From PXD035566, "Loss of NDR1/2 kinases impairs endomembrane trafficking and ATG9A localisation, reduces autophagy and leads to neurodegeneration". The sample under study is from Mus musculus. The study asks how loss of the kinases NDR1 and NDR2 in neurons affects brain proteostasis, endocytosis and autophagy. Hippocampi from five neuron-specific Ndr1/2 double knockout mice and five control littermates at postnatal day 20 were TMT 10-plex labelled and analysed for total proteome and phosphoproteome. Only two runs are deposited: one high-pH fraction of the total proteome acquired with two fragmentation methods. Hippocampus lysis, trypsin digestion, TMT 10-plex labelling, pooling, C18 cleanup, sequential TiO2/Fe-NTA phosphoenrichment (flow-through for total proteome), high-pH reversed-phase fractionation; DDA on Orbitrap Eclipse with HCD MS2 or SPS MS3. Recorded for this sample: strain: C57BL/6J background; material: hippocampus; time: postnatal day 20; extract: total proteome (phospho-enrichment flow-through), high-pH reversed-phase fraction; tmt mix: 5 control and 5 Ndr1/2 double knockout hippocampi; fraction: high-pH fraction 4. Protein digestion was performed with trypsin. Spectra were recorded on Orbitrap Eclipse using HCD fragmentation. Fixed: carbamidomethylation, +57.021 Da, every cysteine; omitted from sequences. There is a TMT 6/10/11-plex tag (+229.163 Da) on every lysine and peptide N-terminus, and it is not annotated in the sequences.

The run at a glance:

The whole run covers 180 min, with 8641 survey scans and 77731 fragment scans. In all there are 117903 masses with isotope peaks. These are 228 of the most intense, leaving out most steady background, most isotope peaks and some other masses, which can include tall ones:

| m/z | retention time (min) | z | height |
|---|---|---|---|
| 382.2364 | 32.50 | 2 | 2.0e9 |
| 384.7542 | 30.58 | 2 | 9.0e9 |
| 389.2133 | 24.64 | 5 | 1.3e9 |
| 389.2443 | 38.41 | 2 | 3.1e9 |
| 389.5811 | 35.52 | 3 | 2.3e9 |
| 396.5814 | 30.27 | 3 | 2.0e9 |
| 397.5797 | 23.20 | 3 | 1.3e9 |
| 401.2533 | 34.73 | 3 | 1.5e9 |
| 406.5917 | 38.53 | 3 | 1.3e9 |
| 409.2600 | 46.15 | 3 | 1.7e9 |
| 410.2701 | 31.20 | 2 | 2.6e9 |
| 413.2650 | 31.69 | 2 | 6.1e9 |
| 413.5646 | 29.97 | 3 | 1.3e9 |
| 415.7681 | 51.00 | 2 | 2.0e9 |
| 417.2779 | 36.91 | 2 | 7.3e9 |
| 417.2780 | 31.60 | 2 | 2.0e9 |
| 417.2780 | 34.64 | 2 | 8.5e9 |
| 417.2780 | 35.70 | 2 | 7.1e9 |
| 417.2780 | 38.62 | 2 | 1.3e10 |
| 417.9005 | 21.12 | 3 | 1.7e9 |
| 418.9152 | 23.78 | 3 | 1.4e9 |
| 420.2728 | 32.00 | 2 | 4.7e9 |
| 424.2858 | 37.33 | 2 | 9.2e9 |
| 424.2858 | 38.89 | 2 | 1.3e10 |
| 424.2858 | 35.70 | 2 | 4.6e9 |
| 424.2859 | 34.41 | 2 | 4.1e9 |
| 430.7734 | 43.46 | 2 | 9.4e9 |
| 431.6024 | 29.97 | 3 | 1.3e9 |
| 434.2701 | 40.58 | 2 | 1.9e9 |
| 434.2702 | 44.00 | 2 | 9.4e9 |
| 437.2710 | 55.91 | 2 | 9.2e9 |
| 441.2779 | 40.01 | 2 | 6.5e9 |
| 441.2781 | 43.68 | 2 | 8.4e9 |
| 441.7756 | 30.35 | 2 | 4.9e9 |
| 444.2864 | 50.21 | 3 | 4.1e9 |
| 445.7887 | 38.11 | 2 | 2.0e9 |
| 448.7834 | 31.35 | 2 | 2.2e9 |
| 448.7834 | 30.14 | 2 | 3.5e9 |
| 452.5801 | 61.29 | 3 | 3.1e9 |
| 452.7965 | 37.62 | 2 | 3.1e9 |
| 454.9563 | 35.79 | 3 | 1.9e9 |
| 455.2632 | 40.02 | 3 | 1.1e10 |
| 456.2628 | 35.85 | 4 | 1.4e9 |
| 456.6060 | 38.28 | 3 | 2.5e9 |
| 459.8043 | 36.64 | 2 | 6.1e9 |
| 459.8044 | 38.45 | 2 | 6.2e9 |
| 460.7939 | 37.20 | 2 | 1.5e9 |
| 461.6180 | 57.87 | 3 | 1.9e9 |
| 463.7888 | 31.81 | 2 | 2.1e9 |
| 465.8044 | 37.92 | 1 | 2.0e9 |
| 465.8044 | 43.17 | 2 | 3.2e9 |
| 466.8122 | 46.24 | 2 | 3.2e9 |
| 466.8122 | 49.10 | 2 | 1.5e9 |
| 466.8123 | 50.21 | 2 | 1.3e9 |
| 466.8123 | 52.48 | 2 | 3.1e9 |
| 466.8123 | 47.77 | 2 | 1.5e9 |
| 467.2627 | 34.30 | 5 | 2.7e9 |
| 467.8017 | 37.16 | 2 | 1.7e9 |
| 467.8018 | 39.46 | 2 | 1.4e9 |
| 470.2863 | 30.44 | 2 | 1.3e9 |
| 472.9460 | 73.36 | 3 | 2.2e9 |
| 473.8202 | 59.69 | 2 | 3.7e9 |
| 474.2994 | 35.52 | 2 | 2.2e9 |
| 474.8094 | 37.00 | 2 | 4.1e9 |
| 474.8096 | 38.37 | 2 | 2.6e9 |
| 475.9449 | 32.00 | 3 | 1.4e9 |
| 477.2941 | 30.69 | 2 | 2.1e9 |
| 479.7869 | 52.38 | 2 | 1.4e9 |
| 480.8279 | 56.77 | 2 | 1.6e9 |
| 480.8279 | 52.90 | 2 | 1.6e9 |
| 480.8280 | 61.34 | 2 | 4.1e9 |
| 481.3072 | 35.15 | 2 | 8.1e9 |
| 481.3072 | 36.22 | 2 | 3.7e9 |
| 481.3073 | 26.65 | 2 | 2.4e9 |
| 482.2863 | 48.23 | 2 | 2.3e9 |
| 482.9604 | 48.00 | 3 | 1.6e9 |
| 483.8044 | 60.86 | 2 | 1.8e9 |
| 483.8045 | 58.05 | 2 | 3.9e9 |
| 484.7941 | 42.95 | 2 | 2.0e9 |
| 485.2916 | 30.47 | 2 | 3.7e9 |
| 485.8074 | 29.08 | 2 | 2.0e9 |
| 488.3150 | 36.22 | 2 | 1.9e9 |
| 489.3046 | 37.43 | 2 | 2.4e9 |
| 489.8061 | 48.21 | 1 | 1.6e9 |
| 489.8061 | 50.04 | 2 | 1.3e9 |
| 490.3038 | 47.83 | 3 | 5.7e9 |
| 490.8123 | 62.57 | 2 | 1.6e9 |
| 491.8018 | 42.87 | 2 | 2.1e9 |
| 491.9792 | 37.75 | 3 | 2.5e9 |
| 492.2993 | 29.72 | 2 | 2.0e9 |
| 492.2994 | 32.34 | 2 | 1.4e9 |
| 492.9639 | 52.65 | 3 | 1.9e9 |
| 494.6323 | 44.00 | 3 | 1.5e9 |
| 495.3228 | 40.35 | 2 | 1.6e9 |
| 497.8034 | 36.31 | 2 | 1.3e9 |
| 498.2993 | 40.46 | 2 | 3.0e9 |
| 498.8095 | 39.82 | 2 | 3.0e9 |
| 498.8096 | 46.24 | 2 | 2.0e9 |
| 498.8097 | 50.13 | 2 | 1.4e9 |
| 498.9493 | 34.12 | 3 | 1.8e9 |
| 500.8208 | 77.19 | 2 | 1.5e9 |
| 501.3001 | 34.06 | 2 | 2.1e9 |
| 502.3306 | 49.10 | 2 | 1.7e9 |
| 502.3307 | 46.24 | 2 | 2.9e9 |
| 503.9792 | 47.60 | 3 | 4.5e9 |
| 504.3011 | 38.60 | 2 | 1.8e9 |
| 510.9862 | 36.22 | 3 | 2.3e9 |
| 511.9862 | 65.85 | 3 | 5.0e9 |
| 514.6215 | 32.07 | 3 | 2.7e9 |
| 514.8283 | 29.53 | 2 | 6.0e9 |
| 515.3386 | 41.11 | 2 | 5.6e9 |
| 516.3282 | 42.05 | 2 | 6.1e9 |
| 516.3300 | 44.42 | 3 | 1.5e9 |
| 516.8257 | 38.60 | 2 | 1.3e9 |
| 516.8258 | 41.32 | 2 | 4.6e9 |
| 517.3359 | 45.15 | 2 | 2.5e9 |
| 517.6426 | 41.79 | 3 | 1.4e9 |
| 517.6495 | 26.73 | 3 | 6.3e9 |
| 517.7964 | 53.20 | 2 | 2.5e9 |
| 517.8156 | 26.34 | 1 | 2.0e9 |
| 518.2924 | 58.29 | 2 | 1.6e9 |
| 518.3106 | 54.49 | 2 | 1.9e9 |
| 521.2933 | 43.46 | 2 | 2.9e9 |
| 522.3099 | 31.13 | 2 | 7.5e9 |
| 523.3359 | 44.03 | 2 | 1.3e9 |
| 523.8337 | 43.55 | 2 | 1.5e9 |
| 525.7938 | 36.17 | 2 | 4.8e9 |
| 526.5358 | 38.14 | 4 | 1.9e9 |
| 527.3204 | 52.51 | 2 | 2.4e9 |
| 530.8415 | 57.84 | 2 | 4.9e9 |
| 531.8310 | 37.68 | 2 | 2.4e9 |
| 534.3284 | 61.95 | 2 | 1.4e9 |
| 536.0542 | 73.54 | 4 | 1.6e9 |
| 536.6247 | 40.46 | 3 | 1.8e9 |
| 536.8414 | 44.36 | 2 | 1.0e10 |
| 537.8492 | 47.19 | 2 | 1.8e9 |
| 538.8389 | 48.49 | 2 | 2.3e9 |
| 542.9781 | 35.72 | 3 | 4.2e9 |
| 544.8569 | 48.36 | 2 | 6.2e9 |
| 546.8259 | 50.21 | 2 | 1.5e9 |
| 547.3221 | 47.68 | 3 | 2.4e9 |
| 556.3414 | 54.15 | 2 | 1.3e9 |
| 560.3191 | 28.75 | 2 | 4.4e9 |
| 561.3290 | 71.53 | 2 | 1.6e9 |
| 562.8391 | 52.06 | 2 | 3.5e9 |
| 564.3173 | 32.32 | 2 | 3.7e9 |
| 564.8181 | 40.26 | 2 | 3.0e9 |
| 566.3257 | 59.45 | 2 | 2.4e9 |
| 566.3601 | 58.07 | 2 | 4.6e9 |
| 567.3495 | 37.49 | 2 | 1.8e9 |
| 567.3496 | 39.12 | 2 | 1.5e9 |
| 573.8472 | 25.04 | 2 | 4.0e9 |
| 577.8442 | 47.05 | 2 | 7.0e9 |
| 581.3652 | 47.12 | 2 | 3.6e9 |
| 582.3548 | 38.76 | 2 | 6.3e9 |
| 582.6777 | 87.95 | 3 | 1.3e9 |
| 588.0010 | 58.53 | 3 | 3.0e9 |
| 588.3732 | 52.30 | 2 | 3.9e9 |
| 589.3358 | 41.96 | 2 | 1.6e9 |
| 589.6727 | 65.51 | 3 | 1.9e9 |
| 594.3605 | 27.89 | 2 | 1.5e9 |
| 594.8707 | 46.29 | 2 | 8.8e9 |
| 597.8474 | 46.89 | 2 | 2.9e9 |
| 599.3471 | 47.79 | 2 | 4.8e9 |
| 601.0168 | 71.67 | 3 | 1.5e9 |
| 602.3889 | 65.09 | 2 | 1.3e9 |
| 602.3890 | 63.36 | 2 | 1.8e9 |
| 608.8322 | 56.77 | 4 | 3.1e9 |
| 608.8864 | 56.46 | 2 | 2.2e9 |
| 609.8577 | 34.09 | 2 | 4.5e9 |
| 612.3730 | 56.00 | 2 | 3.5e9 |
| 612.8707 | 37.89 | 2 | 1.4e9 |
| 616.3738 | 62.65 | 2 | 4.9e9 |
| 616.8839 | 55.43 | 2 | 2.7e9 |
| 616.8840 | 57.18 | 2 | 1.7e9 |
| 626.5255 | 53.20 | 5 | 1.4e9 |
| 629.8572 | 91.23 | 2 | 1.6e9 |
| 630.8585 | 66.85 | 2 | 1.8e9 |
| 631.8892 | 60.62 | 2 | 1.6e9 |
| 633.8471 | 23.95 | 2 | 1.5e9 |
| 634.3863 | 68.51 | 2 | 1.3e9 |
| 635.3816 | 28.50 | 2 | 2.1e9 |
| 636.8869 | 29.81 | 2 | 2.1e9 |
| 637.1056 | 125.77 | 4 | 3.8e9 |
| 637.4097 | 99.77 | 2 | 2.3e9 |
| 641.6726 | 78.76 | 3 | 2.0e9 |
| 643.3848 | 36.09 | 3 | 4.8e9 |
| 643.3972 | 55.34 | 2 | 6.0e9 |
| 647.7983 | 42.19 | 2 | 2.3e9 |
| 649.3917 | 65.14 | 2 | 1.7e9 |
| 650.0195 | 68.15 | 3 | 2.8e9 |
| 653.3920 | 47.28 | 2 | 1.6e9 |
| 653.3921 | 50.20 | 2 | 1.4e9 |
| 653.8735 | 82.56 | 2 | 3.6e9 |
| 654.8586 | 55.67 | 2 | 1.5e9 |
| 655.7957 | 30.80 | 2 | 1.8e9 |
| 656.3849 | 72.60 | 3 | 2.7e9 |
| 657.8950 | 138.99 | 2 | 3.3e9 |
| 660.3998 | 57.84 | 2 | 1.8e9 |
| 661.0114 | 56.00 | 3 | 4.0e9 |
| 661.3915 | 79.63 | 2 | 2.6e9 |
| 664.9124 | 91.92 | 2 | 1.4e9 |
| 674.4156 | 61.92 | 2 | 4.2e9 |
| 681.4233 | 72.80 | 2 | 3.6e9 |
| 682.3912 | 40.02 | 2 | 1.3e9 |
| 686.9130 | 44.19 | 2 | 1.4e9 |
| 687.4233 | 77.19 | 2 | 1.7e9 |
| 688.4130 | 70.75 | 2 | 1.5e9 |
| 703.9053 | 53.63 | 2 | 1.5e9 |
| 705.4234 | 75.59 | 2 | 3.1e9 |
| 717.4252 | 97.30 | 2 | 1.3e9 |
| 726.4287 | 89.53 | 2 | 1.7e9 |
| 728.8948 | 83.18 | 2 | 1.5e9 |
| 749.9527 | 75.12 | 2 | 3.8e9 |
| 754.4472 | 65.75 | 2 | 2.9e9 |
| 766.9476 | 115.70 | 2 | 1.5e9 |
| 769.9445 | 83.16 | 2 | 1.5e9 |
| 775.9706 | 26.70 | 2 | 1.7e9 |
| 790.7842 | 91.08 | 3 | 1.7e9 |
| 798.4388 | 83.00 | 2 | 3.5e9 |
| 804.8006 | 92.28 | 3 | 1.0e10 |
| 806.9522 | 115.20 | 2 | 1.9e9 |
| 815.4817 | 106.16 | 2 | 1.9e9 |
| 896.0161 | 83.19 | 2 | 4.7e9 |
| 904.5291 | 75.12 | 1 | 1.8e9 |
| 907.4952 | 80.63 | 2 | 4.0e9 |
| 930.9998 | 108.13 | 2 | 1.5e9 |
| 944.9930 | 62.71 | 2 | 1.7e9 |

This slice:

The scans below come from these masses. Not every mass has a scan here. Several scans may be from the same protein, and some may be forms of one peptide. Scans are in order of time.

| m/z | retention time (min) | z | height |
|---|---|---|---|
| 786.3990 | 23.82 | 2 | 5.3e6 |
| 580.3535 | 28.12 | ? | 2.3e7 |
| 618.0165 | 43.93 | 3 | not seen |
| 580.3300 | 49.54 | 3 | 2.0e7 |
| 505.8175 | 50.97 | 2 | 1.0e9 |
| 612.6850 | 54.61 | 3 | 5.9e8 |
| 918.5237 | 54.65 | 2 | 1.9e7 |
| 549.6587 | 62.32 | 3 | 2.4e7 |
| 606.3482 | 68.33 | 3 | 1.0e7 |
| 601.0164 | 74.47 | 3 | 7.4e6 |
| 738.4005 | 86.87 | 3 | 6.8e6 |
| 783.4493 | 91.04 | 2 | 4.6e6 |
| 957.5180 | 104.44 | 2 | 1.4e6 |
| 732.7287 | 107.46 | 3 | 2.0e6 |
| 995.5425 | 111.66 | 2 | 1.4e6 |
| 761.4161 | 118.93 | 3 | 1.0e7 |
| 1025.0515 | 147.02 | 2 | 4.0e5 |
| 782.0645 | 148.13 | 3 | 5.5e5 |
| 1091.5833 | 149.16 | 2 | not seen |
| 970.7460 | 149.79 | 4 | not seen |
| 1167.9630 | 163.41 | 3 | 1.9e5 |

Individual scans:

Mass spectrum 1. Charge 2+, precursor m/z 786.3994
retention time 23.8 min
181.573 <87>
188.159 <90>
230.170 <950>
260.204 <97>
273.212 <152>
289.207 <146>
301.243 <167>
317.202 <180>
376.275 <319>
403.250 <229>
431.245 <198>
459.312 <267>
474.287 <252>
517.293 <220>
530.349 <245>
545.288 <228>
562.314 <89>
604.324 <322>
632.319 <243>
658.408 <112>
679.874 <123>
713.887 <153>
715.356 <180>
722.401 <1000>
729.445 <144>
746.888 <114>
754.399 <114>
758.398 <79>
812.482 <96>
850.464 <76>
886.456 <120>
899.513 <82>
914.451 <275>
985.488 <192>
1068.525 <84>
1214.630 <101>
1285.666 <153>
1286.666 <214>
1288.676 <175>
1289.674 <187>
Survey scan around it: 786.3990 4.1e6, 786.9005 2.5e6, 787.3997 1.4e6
What each peak is: 230.170: whole tag, 289.207: a1, 317.202: b1, 376.275: y1, 403.250: a2, 431.245: b2, 459.312: y2-CH4SO, 517.293: a3, 530.349: y3-CH4SO, 545.288: b3, 604.324: a4, 632.319: b4, 658.408: y4-CH4SO, 715.356: b5-CH4SO, 722.401: y4, 729.445: y5-CH4SO, 754.399: parent-CH4SO++, 914.451: b7-CH4SO, 985.488: b8-CH4SO
First choice: SNNSM[Oxidation]AQAM[Oxidation]K (confidence 0.99)
From: Charged multivesicular body protein 2a (Chmp2a, Q9DB34)

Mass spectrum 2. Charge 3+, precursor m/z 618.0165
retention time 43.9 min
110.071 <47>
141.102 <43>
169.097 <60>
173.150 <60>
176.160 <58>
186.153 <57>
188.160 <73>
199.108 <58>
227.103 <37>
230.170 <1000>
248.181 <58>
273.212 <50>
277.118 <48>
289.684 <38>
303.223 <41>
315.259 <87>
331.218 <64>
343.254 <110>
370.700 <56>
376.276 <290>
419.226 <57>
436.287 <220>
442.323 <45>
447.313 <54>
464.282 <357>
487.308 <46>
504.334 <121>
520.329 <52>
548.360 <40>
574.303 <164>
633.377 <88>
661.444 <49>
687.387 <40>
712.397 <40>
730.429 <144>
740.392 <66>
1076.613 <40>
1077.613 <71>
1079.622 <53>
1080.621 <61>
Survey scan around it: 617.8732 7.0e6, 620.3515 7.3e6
What each peak is: 110.071: immonium H, 230.170: whole tag, 370.700: b4++, 376.276: y1, 419.226: b5++, 436.287: a2, 464.282: b2, 487.308: y2-NH3, 504.334: y2, 633.377: y3, 712.397: a4, 730.429: y4, 740.392: b4
First choice: PHP[Oxidation]YPALTPEQK (confidence 0.70); something else (confidence 0.30)
From: Fructose-bisphosphate aldolase A (Aldoa, P05064), if the peptide is right

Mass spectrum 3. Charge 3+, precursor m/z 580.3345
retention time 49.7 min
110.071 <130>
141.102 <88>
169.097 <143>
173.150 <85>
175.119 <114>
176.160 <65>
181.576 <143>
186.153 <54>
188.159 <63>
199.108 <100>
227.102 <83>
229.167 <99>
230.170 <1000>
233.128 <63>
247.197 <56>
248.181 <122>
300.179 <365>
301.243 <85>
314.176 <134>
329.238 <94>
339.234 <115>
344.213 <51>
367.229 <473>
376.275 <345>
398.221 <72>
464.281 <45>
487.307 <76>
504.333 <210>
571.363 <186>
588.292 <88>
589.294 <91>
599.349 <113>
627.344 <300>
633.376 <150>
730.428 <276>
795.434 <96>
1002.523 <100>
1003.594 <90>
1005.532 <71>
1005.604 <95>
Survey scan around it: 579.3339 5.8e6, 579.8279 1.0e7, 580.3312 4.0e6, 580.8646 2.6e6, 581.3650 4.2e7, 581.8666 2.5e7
What each peak is: 110.071: immonium H, 141.102: internal-PA-CO, 169.097: internal-PA, 199.108: internal-TP, 227.102: internal-PE, 230.170: whole tag, 314.176: b3++, 339.234: a1, 367.229: b1, 376.275: y1, 398.221: b5++, 464.281: b2, 487.307: y2-NH3, 504.333: y2, 599.349: a3, 627.344: b3, 633.376: y3, 730.428: y4, 795.434: b5
First choice: HPYPALTPEQK (confidence 0.99)
From: Fructose-bisphosphate aldolase A (Aldoa, P05064)

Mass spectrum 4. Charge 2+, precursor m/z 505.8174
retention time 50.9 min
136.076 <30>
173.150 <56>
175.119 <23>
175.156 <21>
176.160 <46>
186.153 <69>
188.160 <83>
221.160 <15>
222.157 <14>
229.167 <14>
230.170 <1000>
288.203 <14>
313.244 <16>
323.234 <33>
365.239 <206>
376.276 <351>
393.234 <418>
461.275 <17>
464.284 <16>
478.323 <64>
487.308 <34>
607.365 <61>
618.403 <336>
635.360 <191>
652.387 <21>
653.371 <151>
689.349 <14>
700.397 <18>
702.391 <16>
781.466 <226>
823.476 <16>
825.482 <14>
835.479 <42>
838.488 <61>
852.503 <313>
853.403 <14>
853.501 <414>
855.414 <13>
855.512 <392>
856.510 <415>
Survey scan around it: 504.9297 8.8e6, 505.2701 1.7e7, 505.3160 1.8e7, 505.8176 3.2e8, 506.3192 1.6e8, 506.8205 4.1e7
What each peak is: nothing assigned
First choice: not identified

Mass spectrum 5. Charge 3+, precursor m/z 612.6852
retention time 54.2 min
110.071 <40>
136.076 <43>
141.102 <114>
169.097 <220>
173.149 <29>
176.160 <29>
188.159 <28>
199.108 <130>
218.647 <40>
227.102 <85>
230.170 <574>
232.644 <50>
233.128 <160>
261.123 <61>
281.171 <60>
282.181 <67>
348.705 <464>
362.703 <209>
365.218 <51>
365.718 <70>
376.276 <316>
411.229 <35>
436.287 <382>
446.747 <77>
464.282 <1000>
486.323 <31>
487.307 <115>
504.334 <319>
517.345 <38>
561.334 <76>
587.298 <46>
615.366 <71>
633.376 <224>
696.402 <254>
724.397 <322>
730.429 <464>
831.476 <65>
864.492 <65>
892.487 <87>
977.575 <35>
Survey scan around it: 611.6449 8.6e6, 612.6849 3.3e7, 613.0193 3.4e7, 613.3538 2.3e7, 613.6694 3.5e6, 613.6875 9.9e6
Against scan 3, this peptide measures about 97.05 Da heavier. The peaks in common include scan 3's y1, y2, y3 and y4. Moved by the same mass, divided by the ion's charge: that scan's b1 to 464.282 (b2 here), b2 to 561.334 (b3 here), b3 to 724.397 (b4 here), b3++ to 362.703 (b4++ here), b5 to 892.487 (b6 here).
What each peak is: 110.071: immonium H, 136.076: immonium Y, 141.102: internal-PA-CO, 169.097: internal-PA, 199.108: internal-TP, 227.102: internal-PE, 230.170: whole tag, 232.644: b2++, 233.128: internal-PY-CO, 261.123: internal-PY, 281.171: b3++, 282.181: internal-PAL, 362.703: b4++, 365.718: y4++, 376.276: y1, 411.229: b5++, 436.287: a2, 446.747: b6++, 464.282: b2, 486.323: y2-H2O, 487.307: y2-NH3, 504.334: y2, 561.334: b3, 615.366: y3-H2O, 633.376: y3, 696.402: a4, 724.397: b4, 730.429: y4, 831.476: y5, 864.492: a6, 892.487: b6
First choice: PHPYPALTPEQK (confidence 0.99)
From: Fructose-bisphosphate aldolase A (Aldoa, P05064)

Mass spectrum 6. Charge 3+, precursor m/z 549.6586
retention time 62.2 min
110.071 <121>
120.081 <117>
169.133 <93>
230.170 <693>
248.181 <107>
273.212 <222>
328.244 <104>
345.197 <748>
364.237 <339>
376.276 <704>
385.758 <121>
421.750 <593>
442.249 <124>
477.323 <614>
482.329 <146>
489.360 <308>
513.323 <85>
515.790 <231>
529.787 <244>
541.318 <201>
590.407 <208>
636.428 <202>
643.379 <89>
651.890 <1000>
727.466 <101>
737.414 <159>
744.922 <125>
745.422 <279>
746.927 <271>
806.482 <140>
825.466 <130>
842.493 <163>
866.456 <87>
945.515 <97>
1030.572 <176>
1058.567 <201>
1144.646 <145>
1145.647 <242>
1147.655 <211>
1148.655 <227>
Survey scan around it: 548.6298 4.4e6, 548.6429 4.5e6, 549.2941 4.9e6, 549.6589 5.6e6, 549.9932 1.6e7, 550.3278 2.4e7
What each peak is: 120.081: immonium F, 230.170: whole tag, 345.197: b1, 376.276: y1, 442.249: b2, 489.360: y2, 513.323: a3, 541.318: b3, 636.428: y3, 643.379: y9-NH3++, 651.890: y9++, 737.414: b5-NH3, 866.456: b6-NH3
First choice: DPVGREQFLK (confidence 0.99)
From: Regulator of G-protein signaling 7 (Rgs7, O54829)

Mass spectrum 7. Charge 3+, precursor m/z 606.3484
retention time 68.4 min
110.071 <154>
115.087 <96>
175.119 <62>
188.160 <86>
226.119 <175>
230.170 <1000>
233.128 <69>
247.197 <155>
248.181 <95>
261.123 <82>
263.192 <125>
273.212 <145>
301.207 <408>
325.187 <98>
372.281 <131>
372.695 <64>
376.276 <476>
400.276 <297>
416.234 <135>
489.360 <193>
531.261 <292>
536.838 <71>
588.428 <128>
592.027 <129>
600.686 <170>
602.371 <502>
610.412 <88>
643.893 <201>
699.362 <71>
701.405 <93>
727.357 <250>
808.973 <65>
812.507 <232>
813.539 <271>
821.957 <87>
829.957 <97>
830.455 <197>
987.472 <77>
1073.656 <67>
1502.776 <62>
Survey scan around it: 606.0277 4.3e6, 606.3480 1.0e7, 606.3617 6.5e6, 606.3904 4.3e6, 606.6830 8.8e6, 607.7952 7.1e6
What each peak is: 230.170: whole tag, 273.212: a1, 301.207: b1, 325.187: internal-PQV, 372.695: b5++, 376.276: y1, 416.234: b2, 489.360: y2, 531.261: b3, 588.428: y3, 643.893: y9++, 701.405: y10++, 727.357: b5-NH3, 813.539: y5, 987.472: b7-NH3, 1073.656: y7
First choice: ADDGRP[Oxidation]FPQVIK (confidence 0.70); something else (confidence 0.30)
From: Fructose-bisphosphate aldolase A (Aldoa, P05064), if the peptide is right

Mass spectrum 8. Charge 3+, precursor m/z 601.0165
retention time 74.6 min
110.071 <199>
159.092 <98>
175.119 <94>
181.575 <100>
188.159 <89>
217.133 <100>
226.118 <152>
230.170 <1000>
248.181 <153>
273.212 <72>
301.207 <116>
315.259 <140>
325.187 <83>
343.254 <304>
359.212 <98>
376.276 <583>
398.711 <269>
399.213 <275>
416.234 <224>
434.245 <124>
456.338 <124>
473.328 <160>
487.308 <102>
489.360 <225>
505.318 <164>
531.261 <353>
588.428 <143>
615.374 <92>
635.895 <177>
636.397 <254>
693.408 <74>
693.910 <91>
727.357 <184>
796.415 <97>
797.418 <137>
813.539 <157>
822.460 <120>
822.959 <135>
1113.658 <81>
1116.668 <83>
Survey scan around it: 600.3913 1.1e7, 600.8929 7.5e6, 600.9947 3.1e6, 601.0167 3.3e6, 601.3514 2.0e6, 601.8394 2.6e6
What each peak is: 230.170: whole tag, 273.212: a1, 301.207: b1, 325.187: internal-PQV, 376.276: y1, 416.234: b2, 489.360: y2, 531.261: b3, 588.428: y3, 635.895: y9++, 636.397: y9++ M+1, 693.408: y10++, 693.910: y10++ M+1, 727.357: b5-NH3, 813.539: y5
First choice: ADDGRPFPQVIK (confidence 0.99)
From: Fructose-bisphosphate aldolase A (Aldoa, P05064)

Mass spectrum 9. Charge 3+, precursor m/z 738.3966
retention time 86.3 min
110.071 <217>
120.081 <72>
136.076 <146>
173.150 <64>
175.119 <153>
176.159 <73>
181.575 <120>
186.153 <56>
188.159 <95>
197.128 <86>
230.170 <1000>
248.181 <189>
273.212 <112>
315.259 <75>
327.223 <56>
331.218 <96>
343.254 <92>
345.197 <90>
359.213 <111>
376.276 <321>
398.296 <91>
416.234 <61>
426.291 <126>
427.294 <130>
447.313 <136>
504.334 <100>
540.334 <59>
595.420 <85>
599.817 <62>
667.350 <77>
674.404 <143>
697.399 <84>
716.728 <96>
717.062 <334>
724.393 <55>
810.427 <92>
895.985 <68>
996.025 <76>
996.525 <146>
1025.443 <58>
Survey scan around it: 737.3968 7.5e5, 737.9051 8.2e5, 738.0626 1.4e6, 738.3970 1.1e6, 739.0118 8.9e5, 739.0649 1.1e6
What each peak is: 136.076: immonium Y, 230.170: whole tag, 331.218: a1, 359.213: b1, 376.276: y1, 416.234: b2, 447.313: y2, 599.817: b9++, 674.404: y5-CH4SO, 716.728: parent-CH4SO+++, 717.062: parent-CH4SO+++ M+1, 810.427: b6-NH3
First choice: EGPTGRLEEYLGSM[Oxidation]AK with an M+1 precursor (confidence 0.70); something else (confidence 0.30)
From: Exocyst complex component 7 (Exoc7, O35250), if the peptide is right

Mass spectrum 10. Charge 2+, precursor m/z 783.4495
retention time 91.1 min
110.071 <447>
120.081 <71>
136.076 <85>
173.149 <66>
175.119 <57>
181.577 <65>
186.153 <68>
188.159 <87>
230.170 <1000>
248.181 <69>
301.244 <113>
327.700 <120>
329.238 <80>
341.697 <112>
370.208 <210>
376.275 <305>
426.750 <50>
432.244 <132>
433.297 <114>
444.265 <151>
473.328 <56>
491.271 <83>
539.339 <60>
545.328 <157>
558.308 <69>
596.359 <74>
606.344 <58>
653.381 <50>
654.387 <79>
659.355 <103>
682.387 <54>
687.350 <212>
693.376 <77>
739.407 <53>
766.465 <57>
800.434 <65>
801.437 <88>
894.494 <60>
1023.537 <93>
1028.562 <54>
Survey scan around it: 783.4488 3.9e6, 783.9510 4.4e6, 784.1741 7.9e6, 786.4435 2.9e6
What each peak is: 136.076: immonium Y, 230.170: whole tag, 301.244: a1, 329.238: b1, 376.275: y1, 444.265: b2, 539.339: y2, 558.308: b3, 653.381: y3, 659.355: a4, 687.350: b4, 766.465: y4, 800.434: b5
First choice: VDNEILNYK (confidence 0.99)
From: Actin-binding LIM protein 3 (Ablim3, Q69ZX8)

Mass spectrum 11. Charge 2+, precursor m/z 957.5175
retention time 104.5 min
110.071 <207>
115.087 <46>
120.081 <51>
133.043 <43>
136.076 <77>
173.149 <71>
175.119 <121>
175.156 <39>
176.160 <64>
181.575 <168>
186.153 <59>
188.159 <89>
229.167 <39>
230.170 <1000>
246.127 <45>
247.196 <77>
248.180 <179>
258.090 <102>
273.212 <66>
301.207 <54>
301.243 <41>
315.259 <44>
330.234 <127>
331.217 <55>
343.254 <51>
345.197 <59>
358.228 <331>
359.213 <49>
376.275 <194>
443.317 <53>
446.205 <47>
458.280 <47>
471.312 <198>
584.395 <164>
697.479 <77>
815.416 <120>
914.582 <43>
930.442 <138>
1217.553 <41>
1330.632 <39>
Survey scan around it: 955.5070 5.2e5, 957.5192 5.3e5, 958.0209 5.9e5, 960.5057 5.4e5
What each peak is: 133.043: immonium C(cam), 230.170: whole tag, 330.234: a1, 358.228: b1, 443.317: a2, 446.205: y4, 471.312: b2, 584.395: b3, 697.479: b4, 815.416: y7, 930.442: y8, 1217.553: y11, 1330.632: y12
First choice: QLLLTADDRVNPCIG (confidence 0.99)
From: Fructose-bisphosphate aldolase A (Aldoa, P05064)

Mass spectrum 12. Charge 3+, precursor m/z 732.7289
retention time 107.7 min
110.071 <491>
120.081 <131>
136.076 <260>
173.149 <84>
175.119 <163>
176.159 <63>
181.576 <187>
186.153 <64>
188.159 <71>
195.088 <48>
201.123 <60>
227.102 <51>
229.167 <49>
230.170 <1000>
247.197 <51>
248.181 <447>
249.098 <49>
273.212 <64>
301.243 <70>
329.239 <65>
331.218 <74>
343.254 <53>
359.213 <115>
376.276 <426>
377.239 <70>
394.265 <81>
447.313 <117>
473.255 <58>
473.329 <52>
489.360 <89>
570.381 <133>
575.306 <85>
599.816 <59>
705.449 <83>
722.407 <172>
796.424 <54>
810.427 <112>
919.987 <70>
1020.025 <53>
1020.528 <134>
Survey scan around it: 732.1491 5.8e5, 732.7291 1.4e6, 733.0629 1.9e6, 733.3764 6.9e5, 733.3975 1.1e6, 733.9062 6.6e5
What each peak is: 136.076: immonium Y, 230.170: whole tag, 331.218: a1, 359.213: b1, 376.276: y1, 447.313: y2, 599.816: b9++, 722.407: y5, 810.427: b6-NH3
First choice: EGPTGRLEEYLGSMAK (confidence 0.90)
From: Exocyst complex component 7 (Exoc7, O35250)

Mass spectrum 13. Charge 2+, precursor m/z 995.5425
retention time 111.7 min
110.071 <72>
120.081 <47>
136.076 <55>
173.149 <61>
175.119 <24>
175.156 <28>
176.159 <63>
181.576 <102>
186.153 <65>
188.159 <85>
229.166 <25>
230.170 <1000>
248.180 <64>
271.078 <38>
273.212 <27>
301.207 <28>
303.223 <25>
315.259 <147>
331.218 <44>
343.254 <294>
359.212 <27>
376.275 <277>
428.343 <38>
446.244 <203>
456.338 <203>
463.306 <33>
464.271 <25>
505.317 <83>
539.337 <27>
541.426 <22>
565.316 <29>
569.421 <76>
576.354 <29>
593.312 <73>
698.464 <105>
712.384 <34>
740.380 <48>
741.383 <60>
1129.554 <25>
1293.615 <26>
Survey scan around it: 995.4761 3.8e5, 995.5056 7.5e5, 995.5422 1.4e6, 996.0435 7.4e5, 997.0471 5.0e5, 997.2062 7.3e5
What each peak is: 136.076: immonium Y, 230.170: whole tag, 315.259: a1, 343.254: b1, 376.275: y1, 428.343: a2, 456.338: b2, 505.317: y2, 541.426: a3, 569.421: b3, 698.464: b4, 1129.554: y8
First choice: LLLEYTGSSYEEK (confidence 0.99)
From: Glutathione S-transferase Mu 4 (Gstm4, Q8R5I6)

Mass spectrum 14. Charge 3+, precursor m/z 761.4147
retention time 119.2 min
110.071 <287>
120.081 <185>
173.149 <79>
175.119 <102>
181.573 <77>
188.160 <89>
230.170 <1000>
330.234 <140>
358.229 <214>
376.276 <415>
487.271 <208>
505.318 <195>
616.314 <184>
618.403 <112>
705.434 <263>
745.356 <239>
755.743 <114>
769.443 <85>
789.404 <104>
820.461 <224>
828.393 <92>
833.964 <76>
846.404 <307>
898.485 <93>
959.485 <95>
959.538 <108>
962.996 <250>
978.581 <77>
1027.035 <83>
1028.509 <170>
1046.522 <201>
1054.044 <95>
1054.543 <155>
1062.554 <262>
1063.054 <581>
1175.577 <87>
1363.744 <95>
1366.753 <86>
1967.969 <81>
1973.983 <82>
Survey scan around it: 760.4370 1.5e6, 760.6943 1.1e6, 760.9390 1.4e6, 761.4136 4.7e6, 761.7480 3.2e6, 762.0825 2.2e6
What each peak is: 120.081: immonium F, 230.170: whole tag, 330.234: a1, 358.229: b1, 376.276: y1, 487.271: b2, 505.318: y2, 616.314: b3, 618.403: y3, 705.434: y4, 745.356: b4, 755.743: parent-NH3+++, 769.443: y11++, 789.404: b11++, 820.461: y5, 828.393: b5-H2O, 833.964: y12++, 846.404: b5, 898.485: y13++, 959.485: b6, 959.538: y6-NH3, 1028.509: b7-H2O, 1046.522: b7, 1175.577: b8-H2O
First choice: QEEETLSFIRDSLEK (confidence 0.99)
From: Exocyst complex component 7 (Exoc7, O35250)

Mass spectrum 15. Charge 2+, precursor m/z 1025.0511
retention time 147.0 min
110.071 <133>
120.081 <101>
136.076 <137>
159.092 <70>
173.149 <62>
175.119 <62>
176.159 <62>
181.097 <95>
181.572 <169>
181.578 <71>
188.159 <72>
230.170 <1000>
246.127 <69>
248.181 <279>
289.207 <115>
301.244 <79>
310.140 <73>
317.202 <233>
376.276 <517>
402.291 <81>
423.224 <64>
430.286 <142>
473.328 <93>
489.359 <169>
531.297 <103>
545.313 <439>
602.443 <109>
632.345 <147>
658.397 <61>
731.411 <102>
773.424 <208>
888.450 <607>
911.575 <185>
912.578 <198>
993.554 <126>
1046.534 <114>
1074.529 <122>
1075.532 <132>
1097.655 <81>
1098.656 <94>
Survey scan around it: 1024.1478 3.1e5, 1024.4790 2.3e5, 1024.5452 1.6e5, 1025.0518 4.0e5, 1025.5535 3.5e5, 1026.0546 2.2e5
What each peak is: 159.092: immonium W, 230.170: whole tag, 289.207: a1, 317.202: b1, 376.276: y1, 402.291: a2, 430.286: b2, 489.359: y2, 545.313: b3, 602.443: y3, 658.397: b4, 773.424: b5, 888.450: b6, 911.575: y6-CH4SO, 912.578: y6-CH4SO M+1, 1046.534: a7, 1074.529: b7, 1075.532: b7 M+1, 1097.655: y7-CH4SO, 1098.656: y7-CH4SO M+1
First choice: SLDLDDWPM[Oxidation]ELIK (confidence 0.99)
From: Arf-GAP with GTPase, ANK repeat and PH domain-containing protein 1 (Agap1, Q8BXK8)

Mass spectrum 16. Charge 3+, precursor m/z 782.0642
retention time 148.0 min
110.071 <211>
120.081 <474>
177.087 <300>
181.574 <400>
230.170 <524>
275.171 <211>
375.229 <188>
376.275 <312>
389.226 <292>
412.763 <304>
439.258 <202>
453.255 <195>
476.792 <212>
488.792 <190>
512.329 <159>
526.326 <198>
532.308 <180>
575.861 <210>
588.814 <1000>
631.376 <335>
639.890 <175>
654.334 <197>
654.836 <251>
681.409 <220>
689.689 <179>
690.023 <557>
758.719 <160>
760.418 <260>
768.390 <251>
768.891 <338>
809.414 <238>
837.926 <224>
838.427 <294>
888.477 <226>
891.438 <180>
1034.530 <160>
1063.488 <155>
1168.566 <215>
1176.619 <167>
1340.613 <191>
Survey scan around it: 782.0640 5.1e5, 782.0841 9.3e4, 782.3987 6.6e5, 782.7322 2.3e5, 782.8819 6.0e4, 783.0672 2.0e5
What each peak is: 120.081: immonium F, 177.087: y2, 230.170: whole tag, 275.171: b2++, 389.226: b4++, 453.255: b5++, 532.308: b2-NH3, 588.814: b8++, 631.376: b3-NH3, 654.334: b9++, 654.836: b9++ M+1, 760.418: b4-NH3, 768.390: b11++, 768.891: b11++ M+1, 809.414: y7, 837.926: b12-NH3++, 838.427: b12-NH3++ M+1, 888.477: b5-NH3, 1168.566: y10, 1176.619: b8, 1340.613: y12
First choice: YRVEQVGDMIDRLFDTSA (confidence 0.90)
From: Exocyst complex component 7 (Exoc7, O35250)

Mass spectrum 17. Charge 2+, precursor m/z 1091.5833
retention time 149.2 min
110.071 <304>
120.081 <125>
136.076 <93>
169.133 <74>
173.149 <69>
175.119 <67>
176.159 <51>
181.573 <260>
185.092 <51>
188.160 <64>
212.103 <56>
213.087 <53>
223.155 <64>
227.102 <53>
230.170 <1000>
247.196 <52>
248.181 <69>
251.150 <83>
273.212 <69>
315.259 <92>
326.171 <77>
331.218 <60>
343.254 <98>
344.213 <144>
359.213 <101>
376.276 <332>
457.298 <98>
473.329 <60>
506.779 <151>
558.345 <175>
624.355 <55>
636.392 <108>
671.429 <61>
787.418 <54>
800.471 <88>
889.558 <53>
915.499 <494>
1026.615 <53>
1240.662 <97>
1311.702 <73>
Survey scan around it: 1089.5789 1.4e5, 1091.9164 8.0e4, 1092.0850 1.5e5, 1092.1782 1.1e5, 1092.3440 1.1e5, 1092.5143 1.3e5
What each peak is: 110.071: immonium H, 230.170: whole tag, 326.171: internal-PVE, 344.213: b1, 457.298: b2, 558.345: b3, 671.429: b4, 800.471: b5, 915.499: b6, 1240.662: b9, 1311.702: b10
First choice: NLTIEDPVEALHLGTLM[Oxidation]A (confidence 0.85); something else (confidence 0.15)
From: Regulator of G-protein signaling 7 (Rgs7, O54829)

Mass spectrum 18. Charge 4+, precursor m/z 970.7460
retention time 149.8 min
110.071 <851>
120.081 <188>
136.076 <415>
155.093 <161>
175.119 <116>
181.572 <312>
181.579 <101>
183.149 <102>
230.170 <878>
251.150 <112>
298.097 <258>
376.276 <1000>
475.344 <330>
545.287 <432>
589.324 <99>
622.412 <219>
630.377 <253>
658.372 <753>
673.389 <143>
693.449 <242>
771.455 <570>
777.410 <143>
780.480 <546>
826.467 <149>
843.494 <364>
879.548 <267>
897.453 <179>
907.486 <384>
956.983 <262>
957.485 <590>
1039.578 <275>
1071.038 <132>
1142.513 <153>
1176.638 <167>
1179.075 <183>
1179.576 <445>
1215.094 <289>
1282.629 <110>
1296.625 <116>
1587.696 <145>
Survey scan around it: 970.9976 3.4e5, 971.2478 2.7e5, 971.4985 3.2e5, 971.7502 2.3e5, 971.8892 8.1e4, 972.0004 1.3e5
What each peak is: 110.071: immonium H, 120.081: immonium F, 136.076: immonium Y, 230.170: whole tag, 251.150: internal-IH, 298.097: internal-HC, 376.276: y1, 475.344: y2, 545.287: b4, 622.412: y3, 630.377: a5, 658.372: b5, 693.449: y4, 771.455: b6, 777.410: b13++, 780.480: y5, 879.548: y6, 956.983: b16++, 957.485: b16++ M+1, 1039.578: y7, 1071.038: b18++, 1176.638: y8, 1179.075: b20++, 1179.576: b20++ M+1
First choice: GGSNLIPLEGRDDMLDVETDAYIHCVSAFVK (confidence 0.99)
From: Exocyst complex component 7 (Exoc7, O35250)

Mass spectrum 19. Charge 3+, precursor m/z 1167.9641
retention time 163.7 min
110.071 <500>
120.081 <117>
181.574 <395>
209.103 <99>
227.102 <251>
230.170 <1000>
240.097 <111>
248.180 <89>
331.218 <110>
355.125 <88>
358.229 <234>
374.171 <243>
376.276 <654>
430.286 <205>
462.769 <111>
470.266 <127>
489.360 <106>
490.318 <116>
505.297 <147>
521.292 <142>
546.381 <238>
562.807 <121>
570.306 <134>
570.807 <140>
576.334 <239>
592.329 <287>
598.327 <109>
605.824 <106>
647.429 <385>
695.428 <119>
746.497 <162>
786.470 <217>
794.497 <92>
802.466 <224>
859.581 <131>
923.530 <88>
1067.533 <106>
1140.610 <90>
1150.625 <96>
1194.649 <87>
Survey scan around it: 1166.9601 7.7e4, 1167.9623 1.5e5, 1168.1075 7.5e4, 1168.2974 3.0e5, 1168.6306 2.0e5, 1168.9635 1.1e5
What each peak is: 110.071: immonium H, 120.081: immonium F, 209.103: internal-HA, 227.102: internal-PE, 230.170: whole tag, 358.229: b1, 374.171: internal-PEF, 376.276: y1, 489.360: y2, 505.297: b2, 546.381: y3, 576.334: b3, 647.429: y4, 746.497: y5, 786.470: b5, 859.581: y6, 923.530: b6, 1194.649: b9
First choice: QFAPIHAEAPEFIEM[Oxidation]SVEQEILVTGIK with an M+1 precursor (confidence 0.90)
From: ATP synthase F(1) complex catalytic subunit beta, mitochondrial (Atp5f1b, P56480)

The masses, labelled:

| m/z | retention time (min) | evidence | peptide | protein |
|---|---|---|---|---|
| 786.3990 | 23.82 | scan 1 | SNNSM[Oxidation]AQAM[Oxidation]K | Chmp2a |
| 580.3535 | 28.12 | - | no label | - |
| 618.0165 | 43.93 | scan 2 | PHP[Oxidation]YPALTPEQK (uncertain) | Aldoa, if the peptide is right |
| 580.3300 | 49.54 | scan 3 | HPYPALTPEQK | Aldoa |
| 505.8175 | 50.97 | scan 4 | no label | - |
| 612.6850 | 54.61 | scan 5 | PHPYPALTPEQK | Aldoa |
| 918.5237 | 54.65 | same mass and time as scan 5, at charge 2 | PHPYPALTPEQK | Aldoa |
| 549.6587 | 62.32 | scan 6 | DPVGREQFLK | Rgs7 |
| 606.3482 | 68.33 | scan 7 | ADDGRP[Oxidation]FPQVIK (uncertain) | Aldoa, if the peptide is right |
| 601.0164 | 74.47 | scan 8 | ADDGRPFPQVIK | Aldoa |
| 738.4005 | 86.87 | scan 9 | EGPTGRLEEYLGSM[Oxidation]AK with an M+1 precursor (uncertain) | Exoc7, if the peptide is right |
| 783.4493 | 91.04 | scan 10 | VDNEILNYK | Ablim3 |
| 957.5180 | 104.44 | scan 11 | QLLLTADDRVNPCIG | Aldoa |
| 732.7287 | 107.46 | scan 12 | EGPTGRLEEYLGSMAK | Exoc7 |
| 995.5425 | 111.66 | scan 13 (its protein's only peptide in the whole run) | LLLEYTGSSYEEK | Gstm4 (rests on one peptide) |
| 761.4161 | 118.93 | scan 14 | QEEETLSFIRDSLEK | Exoc7 |
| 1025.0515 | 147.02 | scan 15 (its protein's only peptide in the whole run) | SLDLDDWPM[Oxidation]ELIK | Agap1 (rests on one peptide) |
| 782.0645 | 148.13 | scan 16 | YRVEQVGDMIDRLFDTSA | Exoc7 |
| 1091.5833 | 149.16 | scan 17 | NLTIEDPVEALHLGTLM[Oxidation]A | Rgs7 |
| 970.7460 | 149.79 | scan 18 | GGSNLIPLEGRDDMLDVETDAYIHCVSAFVK | Exoc7 |
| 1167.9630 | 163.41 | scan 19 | QFAPIHAEAPEFIEM[Oxidation]SVEQEILVTGIK with an M+1 precursor | Atp5f1b |

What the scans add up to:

- Scans 3, 5, 8 and 11: 4 peptides of Fructose-bisphosphate aldolase A (Aldoa, P05064). These scans cover residues 2-13, 61-75 and 88-99 of its 364 residues. Scans 2 and 7 may belong here too.
- Scans 6 and 17: 2 peptides of Regulator of G-protein signaling 7 (Rgs7, O54829). These scans cover residues 69-86 and 340-349 of its 469 residues.
- Scans 12, 14, 16 and 18: 4 peptides of Exocyst complex component 7 (Exoc7, O35250). These scans cover residues 20-34, 103-118, 292-322 and 680-697 of its 697 residues. Scan 9 may belong here too.